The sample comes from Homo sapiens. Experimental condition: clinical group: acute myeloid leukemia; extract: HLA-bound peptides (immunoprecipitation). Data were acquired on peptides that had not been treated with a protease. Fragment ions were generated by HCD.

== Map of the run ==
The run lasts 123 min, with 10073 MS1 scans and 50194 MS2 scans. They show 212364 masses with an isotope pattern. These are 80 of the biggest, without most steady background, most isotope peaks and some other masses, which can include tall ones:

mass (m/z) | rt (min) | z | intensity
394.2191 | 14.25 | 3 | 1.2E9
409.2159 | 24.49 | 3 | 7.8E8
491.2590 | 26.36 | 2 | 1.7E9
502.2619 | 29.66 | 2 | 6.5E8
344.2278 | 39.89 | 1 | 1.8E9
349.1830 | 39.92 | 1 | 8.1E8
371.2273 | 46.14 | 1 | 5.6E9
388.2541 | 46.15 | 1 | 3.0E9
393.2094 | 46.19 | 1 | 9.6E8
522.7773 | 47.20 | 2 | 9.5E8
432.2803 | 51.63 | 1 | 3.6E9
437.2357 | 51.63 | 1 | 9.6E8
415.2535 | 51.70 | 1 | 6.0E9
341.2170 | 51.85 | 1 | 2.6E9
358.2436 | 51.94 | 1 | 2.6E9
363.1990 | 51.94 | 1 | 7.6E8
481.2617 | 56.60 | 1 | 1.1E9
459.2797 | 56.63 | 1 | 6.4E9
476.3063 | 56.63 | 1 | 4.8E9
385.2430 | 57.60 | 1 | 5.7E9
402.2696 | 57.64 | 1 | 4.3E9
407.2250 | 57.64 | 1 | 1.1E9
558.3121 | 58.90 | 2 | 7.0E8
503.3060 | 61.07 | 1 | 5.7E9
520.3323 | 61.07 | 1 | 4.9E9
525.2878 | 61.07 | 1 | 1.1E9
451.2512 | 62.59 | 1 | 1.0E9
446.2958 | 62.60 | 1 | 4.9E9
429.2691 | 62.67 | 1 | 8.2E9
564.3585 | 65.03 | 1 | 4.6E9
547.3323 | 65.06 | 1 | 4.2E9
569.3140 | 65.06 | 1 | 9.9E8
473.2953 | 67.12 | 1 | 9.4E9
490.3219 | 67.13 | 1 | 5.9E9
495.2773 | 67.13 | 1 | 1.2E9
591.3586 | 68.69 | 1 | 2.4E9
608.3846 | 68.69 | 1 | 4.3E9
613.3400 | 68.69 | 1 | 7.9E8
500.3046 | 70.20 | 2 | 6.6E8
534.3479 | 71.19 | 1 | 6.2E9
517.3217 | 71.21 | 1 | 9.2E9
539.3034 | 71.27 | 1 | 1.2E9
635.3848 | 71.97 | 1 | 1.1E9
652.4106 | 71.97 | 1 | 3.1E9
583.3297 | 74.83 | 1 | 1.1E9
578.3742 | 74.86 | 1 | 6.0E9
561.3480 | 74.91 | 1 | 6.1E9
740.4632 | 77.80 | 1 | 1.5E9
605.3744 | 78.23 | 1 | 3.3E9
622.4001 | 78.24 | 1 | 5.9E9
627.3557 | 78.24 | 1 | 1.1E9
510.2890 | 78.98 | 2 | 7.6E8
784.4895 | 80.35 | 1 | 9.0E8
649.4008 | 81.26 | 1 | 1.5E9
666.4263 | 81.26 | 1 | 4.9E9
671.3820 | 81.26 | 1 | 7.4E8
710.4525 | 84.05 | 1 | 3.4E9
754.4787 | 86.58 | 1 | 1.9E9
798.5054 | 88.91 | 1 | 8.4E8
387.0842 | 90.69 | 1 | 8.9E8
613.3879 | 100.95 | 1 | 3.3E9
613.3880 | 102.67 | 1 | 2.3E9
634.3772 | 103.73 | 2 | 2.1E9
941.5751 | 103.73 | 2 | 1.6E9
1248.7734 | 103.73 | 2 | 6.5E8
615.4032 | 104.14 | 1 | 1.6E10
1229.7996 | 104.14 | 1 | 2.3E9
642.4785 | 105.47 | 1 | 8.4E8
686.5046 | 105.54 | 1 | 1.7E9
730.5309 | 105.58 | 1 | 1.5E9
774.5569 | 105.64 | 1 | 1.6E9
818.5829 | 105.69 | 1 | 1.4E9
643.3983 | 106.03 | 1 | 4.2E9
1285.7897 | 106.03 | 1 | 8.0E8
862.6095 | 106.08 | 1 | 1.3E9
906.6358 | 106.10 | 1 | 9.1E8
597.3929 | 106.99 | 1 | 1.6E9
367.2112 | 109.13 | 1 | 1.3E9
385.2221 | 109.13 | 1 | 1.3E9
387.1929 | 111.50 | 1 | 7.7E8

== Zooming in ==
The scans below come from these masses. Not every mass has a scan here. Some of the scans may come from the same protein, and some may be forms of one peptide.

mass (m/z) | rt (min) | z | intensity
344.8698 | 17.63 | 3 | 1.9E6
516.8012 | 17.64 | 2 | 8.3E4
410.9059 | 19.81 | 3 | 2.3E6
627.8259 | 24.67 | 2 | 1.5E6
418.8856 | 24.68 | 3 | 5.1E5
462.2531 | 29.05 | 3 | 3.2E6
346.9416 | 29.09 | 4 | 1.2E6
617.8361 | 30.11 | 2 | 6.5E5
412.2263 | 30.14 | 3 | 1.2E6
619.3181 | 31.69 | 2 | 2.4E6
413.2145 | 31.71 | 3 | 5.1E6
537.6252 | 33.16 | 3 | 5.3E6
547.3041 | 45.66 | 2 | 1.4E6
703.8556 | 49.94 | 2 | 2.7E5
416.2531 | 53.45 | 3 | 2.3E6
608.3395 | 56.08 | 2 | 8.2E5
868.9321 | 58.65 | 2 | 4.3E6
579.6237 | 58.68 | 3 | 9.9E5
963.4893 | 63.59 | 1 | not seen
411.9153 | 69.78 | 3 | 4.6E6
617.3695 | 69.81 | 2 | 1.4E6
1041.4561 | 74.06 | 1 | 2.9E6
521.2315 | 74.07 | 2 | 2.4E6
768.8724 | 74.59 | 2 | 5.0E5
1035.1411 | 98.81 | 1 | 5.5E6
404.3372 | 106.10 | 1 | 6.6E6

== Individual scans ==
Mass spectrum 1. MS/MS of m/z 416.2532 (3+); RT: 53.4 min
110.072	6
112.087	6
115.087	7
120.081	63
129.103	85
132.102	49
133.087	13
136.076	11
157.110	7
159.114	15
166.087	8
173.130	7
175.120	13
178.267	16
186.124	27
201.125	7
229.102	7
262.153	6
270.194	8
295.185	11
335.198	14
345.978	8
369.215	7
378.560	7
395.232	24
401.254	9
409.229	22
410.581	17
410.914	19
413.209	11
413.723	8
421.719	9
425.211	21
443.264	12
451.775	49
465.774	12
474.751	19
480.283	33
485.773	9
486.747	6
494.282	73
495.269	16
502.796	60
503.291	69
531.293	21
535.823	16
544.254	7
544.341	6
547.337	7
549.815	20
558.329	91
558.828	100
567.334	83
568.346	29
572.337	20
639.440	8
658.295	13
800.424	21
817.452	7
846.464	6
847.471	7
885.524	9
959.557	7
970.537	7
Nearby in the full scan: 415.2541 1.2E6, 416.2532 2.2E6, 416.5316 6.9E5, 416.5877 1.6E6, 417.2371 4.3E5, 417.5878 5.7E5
Matched peaks: 132.102 -> y1+ | 159.114 -> y3++ | 270.194 -> b2+ | 295.185 -> b4++ | 817.452 -> b6+ | 409.229 -> b6++ | 465.774 -> b7++ | 494.282 -> b8++ | 558.329 -> b9++ | 572.337 -> b4-NH3+ | 335.198 -> b5-NH3++ | 800.424 -> b6-NH3+ | 970.537 -> b8-NH3+ | 485.773 -> b8-NH3++ | 549.815 -> b9-NH3++ | 410.581 -> p-NH3+++ | 112.087 -> R-NH3 immonium | 136.076 -> Y immonium | 410.914 -> p-NH3+++ isotope | 558.828 -> b9++ isotope
Top hit: RIYRPMIGKL
Confidence: confident, 99%
Source protein: 2-5A-dependent ribonuclease (RNASEL, Q05823)

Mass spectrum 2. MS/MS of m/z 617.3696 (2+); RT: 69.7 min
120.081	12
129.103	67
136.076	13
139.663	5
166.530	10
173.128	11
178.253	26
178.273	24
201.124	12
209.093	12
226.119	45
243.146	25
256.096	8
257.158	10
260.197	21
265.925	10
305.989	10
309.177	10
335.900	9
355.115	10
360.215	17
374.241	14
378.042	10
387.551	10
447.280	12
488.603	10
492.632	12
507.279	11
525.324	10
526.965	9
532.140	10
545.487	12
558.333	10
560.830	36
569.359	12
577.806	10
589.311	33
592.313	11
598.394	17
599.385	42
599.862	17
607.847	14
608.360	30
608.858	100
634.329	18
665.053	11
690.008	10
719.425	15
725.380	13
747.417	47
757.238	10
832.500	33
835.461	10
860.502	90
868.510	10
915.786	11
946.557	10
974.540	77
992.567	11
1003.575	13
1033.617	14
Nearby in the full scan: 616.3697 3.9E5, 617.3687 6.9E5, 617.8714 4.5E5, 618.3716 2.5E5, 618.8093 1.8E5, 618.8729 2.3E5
Matched peaks: 260.197 -> y2+ | 374.241 -> y3+ | 1033.617 -> y8+ | 201.124 -> b2+ | 634.329 -> b5+ | 747.417 -> b6+ | 860.502 -> b7+ | 974.540 -> b8+ | 173.128 -> a2+ | 719.425 -> a6+ | 832.500 -> a7+ | 608.360 -> p-H2O++ | 608.858 -> p-NH3++ | 136.076 -> Y immonium
Top hit: VTYRNLINKL
Confidence: confident, 98%
Source protein: Something about silencing protein 10 (UTP3, Q9NQZ2)

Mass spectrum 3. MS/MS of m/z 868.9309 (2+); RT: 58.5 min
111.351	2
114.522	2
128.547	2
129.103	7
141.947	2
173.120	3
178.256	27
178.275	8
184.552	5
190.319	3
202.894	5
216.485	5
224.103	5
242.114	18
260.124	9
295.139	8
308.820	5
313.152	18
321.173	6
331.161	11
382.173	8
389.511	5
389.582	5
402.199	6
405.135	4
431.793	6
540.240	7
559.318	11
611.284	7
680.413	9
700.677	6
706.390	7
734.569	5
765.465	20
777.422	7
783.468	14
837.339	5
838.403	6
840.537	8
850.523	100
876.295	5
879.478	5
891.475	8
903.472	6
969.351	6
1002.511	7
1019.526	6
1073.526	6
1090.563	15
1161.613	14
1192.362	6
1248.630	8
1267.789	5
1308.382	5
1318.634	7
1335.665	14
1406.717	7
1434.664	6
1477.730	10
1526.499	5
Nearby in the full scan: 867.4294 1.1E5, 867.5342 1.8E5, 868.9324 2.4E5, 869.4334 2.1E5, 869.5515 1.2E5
Matched peaks: 559.318 -> y5+ | 706.390 -> y6+ | 777.422 -> y7+ | 891.475 -> y8+ | 1019.526 -> y9+ | 1090.563 -> y10+ | 1161.613 -> y11+ | 1248.630 -> y12+ | 1335.665 -> y13+ | 1406.717 -> y14+ | 260.124 -> b3+ | 331.161 -> b4+ | 402.199 -> b5+ | 1002.511 -> y9-NH3+ | 1073.526 -> y10-NH3+ | 1318.634 -> y13-NH3+ | 242.114 -> b3-H2O+ | 313.152 -> b4-H2O+
Top hit: ASTAASSAAQNAFKGNQI
Confidence: confident, 99%
Source protein: Secretory carrier-associated membrane protein 1 (SCAMP1, O15126)

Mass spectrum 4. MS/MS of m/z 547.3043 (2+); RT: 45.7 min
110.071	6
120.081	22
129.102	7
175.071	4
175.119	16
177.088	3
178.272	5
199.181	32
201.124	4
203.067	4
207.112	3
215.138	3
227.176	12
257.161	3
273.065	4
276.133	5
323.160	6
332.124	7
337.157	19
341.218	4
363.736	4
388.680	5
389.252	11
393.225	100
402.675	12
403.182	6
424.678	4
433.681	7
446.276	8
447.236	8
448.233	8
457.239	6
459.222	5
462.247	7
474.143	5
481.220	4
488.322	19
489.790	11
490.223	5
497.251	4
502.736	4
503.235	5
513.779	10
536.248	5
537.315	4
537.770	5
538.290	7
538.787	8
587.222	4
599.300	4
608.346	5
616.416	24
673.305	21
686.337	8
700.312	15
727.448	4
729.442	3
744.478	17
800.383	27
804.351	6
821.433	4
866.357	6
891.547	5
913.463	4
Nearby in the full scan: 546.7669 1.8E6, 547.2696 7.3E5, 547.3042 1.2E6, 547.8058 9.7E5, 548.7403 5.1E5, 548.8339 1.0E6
Matched peaks: 175.119 -> y1+ | 389.252 -> y3+ | 488.322 -> y4+ | 616.416 -> y5+ | 744.478 -> y6+ | 891.547 -> y7+ | 446.276 -> y7++ | 489.790 -> y8++ | 203.067 -> b2+ | 727.448 -> y6-NH3+ | 363.736 -> y6-H2O++ | 332.124 -> b3-H2O+ | 175.071 -> a2+ | 538.787 -> p-NH3++ | 120.081 -> F immonium
Top hit: DSFQKVTLR
Confidence: confident, 99%
Source protein: Zinc finger protein 429 (ZNF429, Q86V71) (or a close relative)

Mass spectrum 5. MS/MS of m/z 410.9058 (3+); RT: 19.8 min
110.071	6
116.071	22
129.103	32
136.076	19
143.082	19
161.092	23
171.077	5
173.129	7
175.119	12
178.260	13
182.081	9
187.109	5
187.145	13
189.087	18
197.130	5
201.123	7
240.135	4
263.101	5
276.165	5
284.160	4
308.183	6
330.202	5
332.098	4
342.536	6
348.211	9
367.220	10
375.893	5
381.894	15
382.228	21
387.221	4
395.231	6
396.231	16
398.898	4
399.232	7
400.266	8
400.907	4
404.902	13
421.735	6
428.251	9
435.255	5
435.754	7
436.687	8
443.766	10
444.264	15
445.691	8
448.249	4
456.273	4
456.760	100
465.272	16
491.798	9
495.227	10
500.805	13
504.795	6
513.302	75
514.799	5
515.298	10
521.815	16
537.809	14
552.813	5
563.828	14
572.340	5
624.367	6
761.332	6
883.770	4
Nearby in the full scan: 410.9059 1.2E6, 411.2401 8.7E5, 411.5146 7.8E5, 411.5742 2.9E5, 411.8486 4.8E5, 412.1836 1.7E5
Matched peaks: 175.119 -> y1+ | 276.165 -> y2+ | 330.202 -> y6++ | 465.272 -> y9++ | 521.815 -> y10++ | 348.211 -> y10+++ | 572.340 -> y11++ | 381.894 -> y11+++ | 189.087 -> b2+ | 421.735 -> b9++ | 428.251 -> y8-NH3++ | 456.273 -> y9-H2O++ | 456.760 -> y9-NH3++ | 513.302 -> y10-NH3++ | 563.828 -> y11-NH3++ | 171.077 -> b2-H2O+ | 284.160 -> b3-H2O+ | 161.092 -> a2+ | 404.902 -> p-H2O+++ | 382.228 -> y11+++ isotope
Top hit: STLGGRGGRITR
Confidence: confident, 99%
Source protein: Zinc finger protein 429 (ZNF429, Q86V71)

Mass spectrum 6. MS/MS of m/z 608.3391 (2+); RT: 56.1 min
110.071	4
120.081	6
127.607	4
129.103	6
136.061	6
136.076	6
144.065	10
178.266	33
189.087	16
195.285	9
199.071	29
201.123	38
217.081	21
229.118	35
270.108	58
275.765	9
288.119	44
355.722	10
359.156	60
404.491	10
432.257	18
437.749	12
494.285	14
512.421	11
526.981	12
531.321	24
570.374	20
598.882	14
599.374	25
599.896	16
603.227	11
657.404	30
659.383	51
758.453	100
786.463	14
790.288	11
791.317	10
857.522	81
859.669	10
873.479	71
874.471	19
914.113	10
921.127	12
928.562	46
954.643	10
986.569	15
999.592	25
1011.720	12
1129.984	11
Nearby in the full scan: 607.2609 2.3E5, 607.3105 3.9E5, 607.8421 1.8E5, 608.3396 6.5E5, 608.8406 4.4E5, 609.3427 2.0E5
Matched peaks: 432.257 -> y4+ | 531.321 -> y5+ | 659.383 -> y6+ | 758.453 -> y7+ | 857.522 -> y8+ | 928.562 -> y9+ | 999.592 -> y10+ | 217.081 -> b2+ | 288.119 -> b3+ | 359.156 -> b4+ | 199.071 -> b2-H2O+ | 270.108 -> b3-H2O+ | 189.087 -> a2+ | 201.123 -> int(IS)
Top hit: DTAAVVQVGISR
Confidence: confident, 99%
Source protein: E3 ubiquitin-protein ligase RBBP6 (RBBP6, Q7Z6E9)

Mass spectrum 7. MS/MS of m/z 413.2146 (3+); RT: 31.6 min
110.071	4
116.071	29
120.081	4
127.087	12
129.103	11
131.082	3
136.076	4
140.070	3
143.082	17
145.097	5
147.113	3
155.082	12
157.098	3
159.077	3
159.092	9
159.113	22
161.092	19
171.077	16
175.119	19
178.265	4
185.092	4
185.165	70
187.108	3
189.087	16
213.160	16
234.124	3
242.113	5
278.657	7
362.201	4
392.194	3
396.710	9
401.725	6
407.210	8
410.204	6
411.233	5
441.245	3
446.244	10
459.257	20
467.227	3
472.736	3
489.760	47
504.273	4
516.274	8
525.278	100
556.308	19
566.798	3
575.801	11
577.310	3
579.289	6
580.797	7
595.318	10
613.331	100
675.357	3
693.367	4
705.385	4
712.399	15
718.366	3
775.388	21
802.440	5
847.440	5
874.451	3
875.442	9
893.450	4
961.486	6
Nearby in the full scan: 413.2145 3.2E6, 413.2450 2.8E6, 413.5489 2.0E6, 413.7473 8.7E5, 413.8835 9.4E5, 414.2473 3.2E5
Matched peaks: 175.119 -> y1+ | 579.289 -> y4+ | 396.710 -> y6++ | 446.244 -> y7++ | 489.760 -> y8++ | 525.278 -> y9++ | 575.801 -> y10++ | 189.087 -> b2+ | 718.366 -> y5-NH3+ | 775.388 -> y6-NH3+ | 874.451 -> y7-NH3+ | 961.486 -> y8-NH3+ | 516.274 -> y9-H2O++ | 566.798 -> y10-H2O++ | 171.077 -> b2-H2O+ | 242.113 -> b3-H2O+ | 161.092 -> a2+ | 407.210 -> p-H2O+++ | 120.081 -> F immonium
Top hit: STASVGRFQER
Confidence: confident, 99%
Source protein: Ribosome biogenesis regulatory protein homolog (RRS1, Q15050)

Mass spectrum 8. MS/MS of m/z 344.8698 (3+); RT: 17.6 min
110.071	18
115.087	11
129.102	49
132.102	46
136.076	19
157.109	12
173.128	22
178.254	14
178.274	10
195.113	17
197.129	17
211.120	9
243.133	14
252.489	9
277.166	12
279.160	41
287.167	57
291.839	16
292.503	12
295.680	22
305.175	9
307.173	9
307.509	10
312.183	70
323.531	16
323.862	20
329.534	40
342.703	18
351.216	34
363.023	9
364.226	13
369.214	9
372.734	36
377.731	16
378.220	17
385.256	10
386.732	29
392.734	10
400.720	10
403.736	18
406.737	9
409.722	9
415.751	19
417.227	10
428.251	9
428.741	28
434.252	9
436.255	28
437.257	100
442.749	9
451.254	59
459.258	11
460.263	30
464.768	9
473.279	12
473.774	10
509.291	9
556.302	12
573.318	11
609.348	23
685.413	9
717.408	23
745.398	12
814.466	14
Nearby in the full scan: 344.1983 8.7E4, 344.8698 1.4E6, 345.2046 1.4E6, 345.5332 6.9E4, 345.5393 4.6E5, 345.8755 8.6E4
Matched peaks: 132.102 -> y1+ | 417.227 -> b3+ | 573.318 -> b4+ | 287.167 -> b4++ | 351.216 -> b5++ | 386.732 -> b6++ | 451.254 -> b7++ | 243.133 -> y2-H2O+ | 556.302 -> b4-NH3+ | 342.703 -> b5-NH3++ | 377.731 -> b6-H2O++ | 378.220 -> b6-NH3++ | 442.749 -> b7-NH3++ | 745.398 -> int(PYRKAE) | 136.076 -> Y immonium
Top hit: RPYRKAEL
Confidence: probable, 95%
Source protein: RNA polymerase II elongation factor ELL (ELL, P55199)

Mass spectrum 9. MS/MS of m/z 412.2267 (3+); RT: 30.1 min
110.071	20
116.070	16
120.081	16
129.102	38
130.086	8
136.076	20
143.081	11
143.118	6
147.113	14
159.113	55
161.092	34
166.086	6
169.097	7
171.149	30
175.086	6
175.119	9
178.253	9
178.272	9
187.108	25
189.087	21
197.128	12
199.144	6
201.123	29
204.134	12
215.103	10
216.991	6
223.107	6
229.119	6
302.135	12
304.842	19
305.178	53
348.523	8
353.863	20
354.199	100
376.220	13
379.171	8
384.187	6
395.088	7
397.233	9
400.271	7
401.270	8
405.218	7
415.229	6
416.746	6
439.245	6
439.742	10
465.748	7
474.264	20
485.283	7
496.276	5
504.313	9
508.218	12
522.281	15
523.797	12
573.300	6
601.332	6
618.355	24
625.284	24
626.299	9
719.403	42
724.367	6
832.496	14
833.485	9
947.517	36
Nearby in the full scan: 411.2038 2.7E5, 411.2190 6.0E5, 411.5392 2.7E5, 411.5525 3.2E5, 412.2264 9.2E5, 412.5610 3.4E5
Matched peaks: 147.113 -> y1+ | 204.134 -> y2+ | 305.178 -> y3+ | 376.220 -> y4+ | 504.313 -> y5+ | 618.355 -> y6+ | 719.403 -> y7+ | 832.496 -> y8+ | 416.746 -> y8++ | 947.517 -> y9+ | 474.264 -> y9++ | 523.797 -> y10++ | 189.087 -> b2+ | 465.748 -> b9++ | 129.102 -> y1-H2O+ | 130.086 -> y1-NH3+ | 187.108 -> y2-NH3+ | 601.332 -> y6-NH3+ | 161.092 -> a2+ | 302.135 -> int(SVD) | 415.229 -> int(TNKA)
Top hit: TSVDLTNKATGK
Confidence: confident, 99%
Source protein: Acyl-coenzyme A thioesterase 13 (ACOT13, Q9NPJ3)

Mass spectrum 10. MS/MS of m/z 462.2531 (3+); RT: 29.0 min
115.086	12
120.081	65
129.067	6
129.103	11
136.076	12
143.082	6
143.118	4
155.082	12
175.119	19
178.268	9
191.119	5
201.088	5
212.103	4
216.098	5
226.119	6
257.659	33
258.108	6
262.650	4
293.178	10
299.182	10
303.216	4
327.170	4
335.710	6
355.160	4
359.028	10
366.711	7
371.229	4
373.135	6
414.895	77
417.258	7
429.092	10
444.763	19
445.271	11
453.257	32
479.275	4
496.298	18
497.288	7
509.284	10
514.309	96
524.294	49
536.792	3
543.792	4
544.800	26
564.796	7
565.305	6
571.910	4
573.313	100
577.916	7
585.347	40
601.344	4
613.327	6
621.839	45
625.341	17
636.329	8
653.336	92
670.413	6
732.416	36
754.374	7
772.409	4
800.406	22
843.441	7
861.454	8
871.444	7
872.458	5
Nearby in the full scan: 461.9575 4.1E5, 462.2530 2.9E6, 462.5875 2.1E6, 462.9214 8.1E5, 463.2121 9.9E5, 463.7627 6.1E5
Matched peaks: 175.119 -> y1+ | 303.216 -> y2+ | 417.258 -> y3+ | 514.309 -> y4+ | 257.659 -> y4++ | 585.347 -> y5+ | 293.178 -> y5++ | 732.416 -> y6+ | 366.711 -> y6++ | 861.454 -> y7+ | 543.792 -> y10++ | 299.182 -> b3+ | 453.257 -> b5+ | 524.294 -> b6+ | 262.650 -> b6++ | 653.336 -> b7+ | 327.170 -> b7++ | 800.406 -> b8+ | 871.444 -> b9+ | 496.298 -> y4-H2O+ | 497.288 -> y4-NH3+ | 843.441 -> y7-H2O+ | 625.341 -> a7+ | 772.409 -> a8+ | 115.086 -> int(AA-CO) | 129.067 -> int(GA) | 143.082 -> int(AA) | 155.082 -> int(PG) | 201.088 -> int(AE) | 212.103 -> int(PN) | 226.119 -> int(APG) | 258.108 -> int(GAE) | 355.160 -> int(PGAE) | 120.081 -> F immonium
Top hit: RAAPGAEFAPNKR
Confidence: confident, 99%
Source protein: Non-POU domain-containing octamer-binding protein (NONO, Q15233)

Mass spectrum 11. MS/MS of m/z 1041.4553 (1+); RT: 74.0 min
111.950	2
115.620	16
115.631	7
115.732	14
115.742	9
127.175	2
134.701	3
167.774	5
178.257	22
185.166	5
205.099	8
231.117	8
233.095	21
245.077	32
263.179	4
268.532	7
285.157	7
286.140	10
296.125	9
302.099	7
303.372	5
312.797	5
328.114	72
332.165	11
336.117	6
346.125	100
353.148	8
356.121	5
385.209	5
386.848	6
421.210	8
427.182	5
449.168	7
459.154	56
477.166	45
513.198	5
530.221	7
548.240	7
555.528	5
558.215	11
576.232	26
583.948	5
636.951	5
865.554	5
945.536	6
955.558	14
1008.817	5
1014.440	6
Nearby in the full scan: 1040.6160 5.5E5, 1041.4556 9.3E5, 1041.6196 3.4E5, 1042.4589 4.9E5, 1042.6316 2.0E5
Matched peaks: 296.125 -> y2+ | 353.148 -> y3+ | 245.077 -> b2+ | 346.125 -> b3+ | 477.166 -> b4+ | 576.232 -> b5+ | 459.154 -> b4-H2O+ | 449.168 -> a4+ | 548.240 -> a5+ | 205.099 -> int(TM-CO) | 231.117 -> int(MV) | 233.095 -> int(TM) | 285.157 -> int(IGN) | 332.165 -> int(TMV)
Top hit: DETMVIGNY
Confidence: confident, 99%
Source protein: Transmembrane emp24 domain-containing protein 4 (TMED4, Q7Z7H5) (or a close relative)

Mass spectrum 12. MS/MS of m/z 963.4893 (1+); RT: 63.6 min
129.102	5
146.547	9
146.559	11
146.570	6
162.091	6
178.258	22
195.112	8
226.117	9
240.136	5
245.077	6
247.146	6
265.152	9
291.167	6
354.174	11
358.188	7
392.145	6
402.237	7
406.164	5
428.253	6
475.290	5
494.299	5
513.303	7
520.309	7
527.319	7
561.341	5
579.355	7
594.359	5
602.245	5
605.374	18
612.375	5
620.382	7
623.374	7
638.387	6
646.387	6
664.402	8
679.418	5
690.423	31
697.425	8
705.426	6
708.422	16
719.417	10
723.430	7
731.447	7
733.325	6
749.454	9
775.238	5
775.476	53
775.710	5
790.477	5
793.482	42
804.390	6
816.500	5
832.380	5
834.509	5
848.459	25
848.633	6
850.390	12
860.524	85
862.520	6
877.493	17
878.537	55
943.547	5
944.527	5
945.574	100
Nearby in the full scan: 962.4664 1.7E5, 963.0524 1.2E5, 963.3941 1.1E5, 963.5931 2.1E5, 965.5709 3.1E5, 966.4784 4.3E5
Matched peaks: 719.417 -> y6+ | 848.459 -> y7+ | 245.077 -> b2+ | 392.145 -> b3+ | 733.325 -> b6+
Top hit: DEFARNVL
Confidence: probable, 90%
Source protein: 2-5A-dependent ribonuclease (RNASEL, Q05823)

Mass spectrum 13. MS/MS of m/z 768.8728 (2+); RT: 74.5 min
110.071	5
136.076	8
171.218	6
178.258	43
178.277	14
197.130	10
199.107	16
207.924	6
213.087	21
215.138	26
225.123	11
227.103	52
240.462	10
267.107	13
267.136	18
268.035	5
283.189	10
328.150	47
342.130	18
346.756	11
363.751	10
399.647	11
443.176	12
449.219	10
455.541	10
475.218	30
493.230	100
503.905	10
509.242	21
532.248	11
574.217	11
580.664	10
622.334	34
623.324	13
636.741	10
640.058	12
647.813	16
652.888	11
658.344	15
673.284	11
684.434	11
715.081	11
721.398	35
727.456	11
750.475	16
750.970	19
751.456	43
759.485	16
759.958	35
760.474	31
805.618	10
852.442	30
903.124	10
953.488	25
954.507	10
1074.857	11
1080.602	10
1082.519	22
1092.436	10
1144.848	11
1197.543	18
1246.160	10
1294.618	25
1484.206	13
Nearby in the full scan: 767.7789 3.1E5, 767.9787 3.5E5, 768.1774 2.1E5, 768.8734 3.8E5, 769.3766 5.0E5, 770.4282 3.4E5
Matched peaks: 509.242 -> y4+ | 622.334 -> y5+ | 721.398 -> y6+ | 852.442 -> y7+ | 953.488 -> y8+ | 1082.519 -> y9+ | 1197.543 -> y10+ | 1294.618 -> y11+ | 647.813 -> y11++ | 225.123 -> b2-H2O+ | 215.138 -> a2+ | 342.130 -> int(PDE) | 443.176 -> int(PDET) | 574.217 -> int(PDETM) | 673.284 -> int(PDETMV) | 136.076 -> Y immonium
Top hit: EIPDETMVIGNYR
Confidence: confident, 99%
Source protein: Transmembrane emp24 domain-containing protein 4 (TMED4, Q7Z7H5) (or a close relative)

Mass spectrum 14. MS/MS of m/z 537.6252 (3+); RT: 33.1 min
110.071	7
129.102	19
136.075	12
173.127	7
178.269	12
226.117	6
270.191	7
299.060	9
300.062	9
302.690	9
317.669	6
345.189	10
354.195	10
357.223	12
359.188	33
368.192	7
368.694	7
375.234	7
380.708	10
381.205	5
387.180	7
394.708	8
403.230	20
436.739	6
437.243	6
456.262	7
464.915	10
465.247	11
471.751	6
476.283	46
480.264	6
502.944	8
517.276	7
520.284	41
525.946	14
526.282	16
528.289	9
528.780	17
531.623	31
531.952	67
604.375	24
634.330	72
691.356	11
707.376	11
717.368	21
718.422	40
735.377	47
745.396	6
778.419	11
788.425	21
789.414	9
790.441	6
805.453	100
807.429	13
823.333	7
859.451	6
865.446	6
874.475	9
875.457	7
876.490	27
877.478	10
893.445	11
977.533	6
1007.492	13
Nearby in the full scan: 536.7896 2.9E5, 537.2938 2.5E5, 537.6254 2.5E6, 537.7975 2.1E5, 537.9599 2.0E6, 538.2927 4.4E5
Matched peaks: 375.234 -> y3+ | 476.283 -> y4+ | 604.375 -> y5+ | 302.690 -> y5++ | 718.422 -> y6+ | 805.453 -> y7+ | 403.230 -> y7++ | 876.490 -> y8+ | 977.533 -> y9+ | 270.191 -> b2+ | 357.223 -> b3+ | 520.284 -> b4+ | 634.330 -> b5+ | 317.669 -> b5++ | 735.377 -> b6+ | 368.192 -> b6++ | 893.445 -> b8+ | 1007.492 -> b9+ | 788.425 -> y7-NH3+ | 859.451 -> y8-NH3+ | 480.264 -> y9-H2O++ | 717.368 -> b6-H2O+ | 359.188 -> b6-H2O++ | 394.708 -> b7-H2O++ | 865.446 -> a8+ | 531.623 -> p-H2O+++ | 531.952 -> p-NH3+++ | 136.075 -> Y immonium
Top hit: RLSYNTASNKTRLS
Confidence: confident, 99%
Source protein: Large ribosomal subunit protein eL34 (RPL34, P49207)

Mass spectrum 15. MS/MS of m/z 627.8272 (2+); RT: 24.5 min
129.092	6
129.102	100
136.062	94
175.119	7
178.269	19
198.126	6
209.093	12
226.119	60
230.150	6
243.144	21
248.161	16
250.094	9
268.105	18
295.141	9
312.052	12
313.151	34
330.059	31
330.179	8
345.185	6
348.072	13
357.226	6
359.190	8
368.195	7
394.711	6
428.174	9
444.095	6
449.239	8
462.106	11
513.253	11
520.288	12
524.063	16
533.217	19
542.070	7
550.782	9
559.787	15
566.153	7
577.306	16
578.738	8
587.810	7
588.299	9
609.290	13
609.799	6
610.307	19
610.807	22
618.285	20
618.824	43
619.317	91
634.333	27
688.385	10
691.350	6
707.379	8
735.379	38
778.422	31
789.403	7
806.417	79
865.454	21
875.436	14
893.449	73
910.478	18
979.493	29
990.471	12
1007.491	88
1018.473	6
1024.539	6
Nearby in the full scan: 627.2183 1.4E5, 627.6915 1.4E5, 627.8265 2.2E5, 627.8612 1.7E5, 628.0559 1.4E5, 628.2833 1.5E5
Compared with scan 14, the neutral mass is about 356.21 Da lighter. Shared peaks include scan 14's b3+, b4+, b5+, b6+, b6++, b8+ and b9+. Moved by the same mass: that scan's y5+ to 248.161 (y2+ here), y7+ to 449.239 (y4+ here).
Matched peaks: 248.161 -> y2+ | 449.239 -> y4+ | 357.226 -> b3+ | 520.288 -> b4+ | 634.333 -> b5+ | 735.379 -> b6+ | 368.195 -> b6++ | 806.417 -> b7+ | 893.449 -> b8+ | 1007.491 -> b9+ | 230.150 -> y2-H2O+ | 359.190 -> b6-H2O++ | 394.711 -> b7-H2O++ | 875.436 -> b8-H2O+ | 990.471 -> b9-NH3+ | 559.787 -> b10-NH3++ | 778.422 -> a7+ | 865.454 -> a8+ | 979.493 -> a9+ | 618.824 -> p-H2O++ | 619.317 -> p-NH3++ | 243.144 -> int(NK) | 330.179 -> int(SNK)
Top hit: RLSYNTASNKT
Confidence: confident, 99%
Source protein: Large ribosomal subunit protein eL34 (RPL34, P49207)

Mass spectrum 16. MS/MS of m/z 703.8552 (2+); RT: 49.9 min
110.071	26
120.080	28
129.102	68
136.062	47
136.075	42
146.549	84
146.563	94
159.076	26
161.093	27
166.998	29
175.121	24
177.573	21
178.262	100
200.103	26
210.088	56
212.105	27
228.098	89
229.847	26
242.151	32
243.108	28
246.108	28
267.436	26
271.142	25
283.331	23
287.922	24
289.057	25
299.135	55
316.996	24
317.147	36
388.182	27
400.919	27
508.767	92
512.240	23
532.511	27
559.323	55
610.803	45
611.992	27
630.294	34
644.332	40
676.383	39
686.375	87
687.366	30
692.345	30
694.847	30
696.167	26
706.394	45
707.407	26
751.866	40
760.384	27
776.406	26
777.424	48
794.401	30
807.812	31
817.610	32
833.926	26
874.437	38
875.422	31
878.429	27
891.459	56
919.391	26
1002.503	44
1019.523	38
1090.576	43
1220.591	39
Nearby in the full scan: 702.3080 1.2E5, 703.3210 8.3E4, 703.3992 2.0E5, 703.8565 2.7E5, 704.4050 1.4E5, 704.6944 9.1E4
Relative to scan 3, this peptide measures about 330.15 Da lighter. The peaks in common include that scan's y5+, y6+, y7+, y8+, y9+ and y10+.
Matched peaks: 559.323 -> y5+ | 706.394 -> y6+ | 777.424 -> y7+ | 891.459 -> y8+ | 1019.523 -> y9+ | 1090.576 -> y10+ | 159.076 -> b2+ | 246.108 -> b3+ | 317.147 -> b4+ | 388.182 -> b5+ | 630.294 -> b7+ | 242.151 -> y2-H2O+ | 874.437 -> y8-NH3+ | 1002.503 -> y9-NH3+ | 228.098 -> b3-H2O+ | 299.135 -> b4-H2O+ | 694.847 -> p-H2O++ | 271.142 -> int(AAQ) | 120.080 -> F immonium
Top hit: ASSAAQNAFKGNQI
Confidence: confident, 99%
Source protein: Secretory carrier-associated membrane protein 1 (SCAMP1, O15126)

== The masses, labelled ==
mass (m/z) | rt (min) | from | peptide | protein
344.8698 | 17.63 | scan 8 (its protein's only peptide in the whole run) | RPYRKAEL | ELL (rests on one peptide)
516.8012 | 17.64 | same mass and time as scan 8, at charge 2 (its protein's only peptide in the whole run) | RPYRKAEL | ELL (rests on one peptide)
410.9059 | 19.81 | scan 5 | STLGGRGGRITR | ZNF429
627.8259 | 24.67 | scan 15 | RLSYNTASNKT | RPL34
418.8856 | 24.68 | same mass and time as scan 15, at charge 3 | RLSYNTASNKT | RPL34
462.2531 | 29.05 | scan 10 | RAAPGAEFAPNKR | NONO
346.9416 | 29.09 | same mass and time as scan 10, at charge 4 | RAAPGAEFAPNKR | NONO
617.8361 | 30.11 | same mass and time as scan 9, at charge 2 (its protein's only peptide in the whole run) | TSVDLTNKATGK | ACOT13 (rests on one peptide)
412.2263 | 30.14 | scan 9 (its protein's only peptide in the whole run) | TSVDLTNKATGK | ACOT13 (rests on one peptide)
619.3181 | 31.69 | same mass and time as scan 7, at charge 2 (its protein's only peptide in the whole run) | STASVGRFQER | RRS1 (rests on one peptide)
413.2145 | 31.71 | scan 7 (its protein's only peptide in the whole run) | STASVGRFQER | RRS1 (rests on one peptide)
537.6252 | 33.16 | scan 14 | RLSYNTASNKTRLS | RPL34
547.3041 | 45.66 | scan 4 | DSFQKVTLR | ZNF429 (or a close relative)
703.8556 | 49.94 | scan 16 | ASSAAQNAFKGNQI | SCAMP1
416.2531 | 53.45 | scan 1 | RIYRPMIGKL | RNASEL
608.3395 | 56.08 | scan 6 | DTAAVVQVGISR | RBBP6
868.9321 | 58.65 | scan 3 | ASTAASSAAQNAFKGNQI | SCAMP1
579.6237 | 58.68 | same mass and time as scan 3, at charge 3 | ASTAASSAAQNAFKGNQI | SCAMP1
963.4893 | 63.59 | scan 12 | DEFARNVL | RNASEL
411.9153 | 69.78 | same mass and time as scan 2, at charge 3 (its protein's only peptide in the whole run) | VTYRNLINKL | UTP3 (rests on one peptide)
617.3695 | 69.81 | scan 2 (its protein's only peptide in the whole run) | VTYRNLINKL | UTP3 (rests on one peptide)
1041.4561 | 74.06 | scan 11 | DETMVIGNY | TMED4 (or a close relative)
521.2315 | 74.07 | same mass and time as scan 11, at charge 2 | DETMVIGNY | TMED4 (or a close relative)
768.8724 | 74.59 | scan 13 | EIPDETMVIGNYR | TMED4 (or a close relative)
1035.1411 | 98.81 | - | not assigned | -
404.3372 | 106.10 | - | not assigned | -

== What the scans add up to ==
- Scans 1 and 12: 2 peptides of 2-5A-dependent ribonuclease (RNASEL, Q05823). These scans cover residues 352-361 and 458-465 of its 741 residues.
- Scans 3 and 16: 2 peptides of Secretory carrier-associated membrane protein 1 (SCAMP1, O15126). These scans cover residues 321-338 of its 338 residues.
- Scans 4 and 5: 2 peptides of Zinc finger protein 429 (ZNF429, Q86V71). These scans cover residues 93-101 and 655-666 of its 674 residues. 1 of the peptides could also come from a close relative.
- Scans 11 and 13: 2 peptides of Transmembrane emp24 domain-containing protein 4 (TMED4, Q7Z7H5). These scans cover residues 45-57 of its 227 residues. Each could also come from a close relative.
- Scans 14 and 15: 2 peptides of Large ribosomal subunit protein eL34 (RPL34, P49207). These scans cover residues 10-23 of its 117 residues.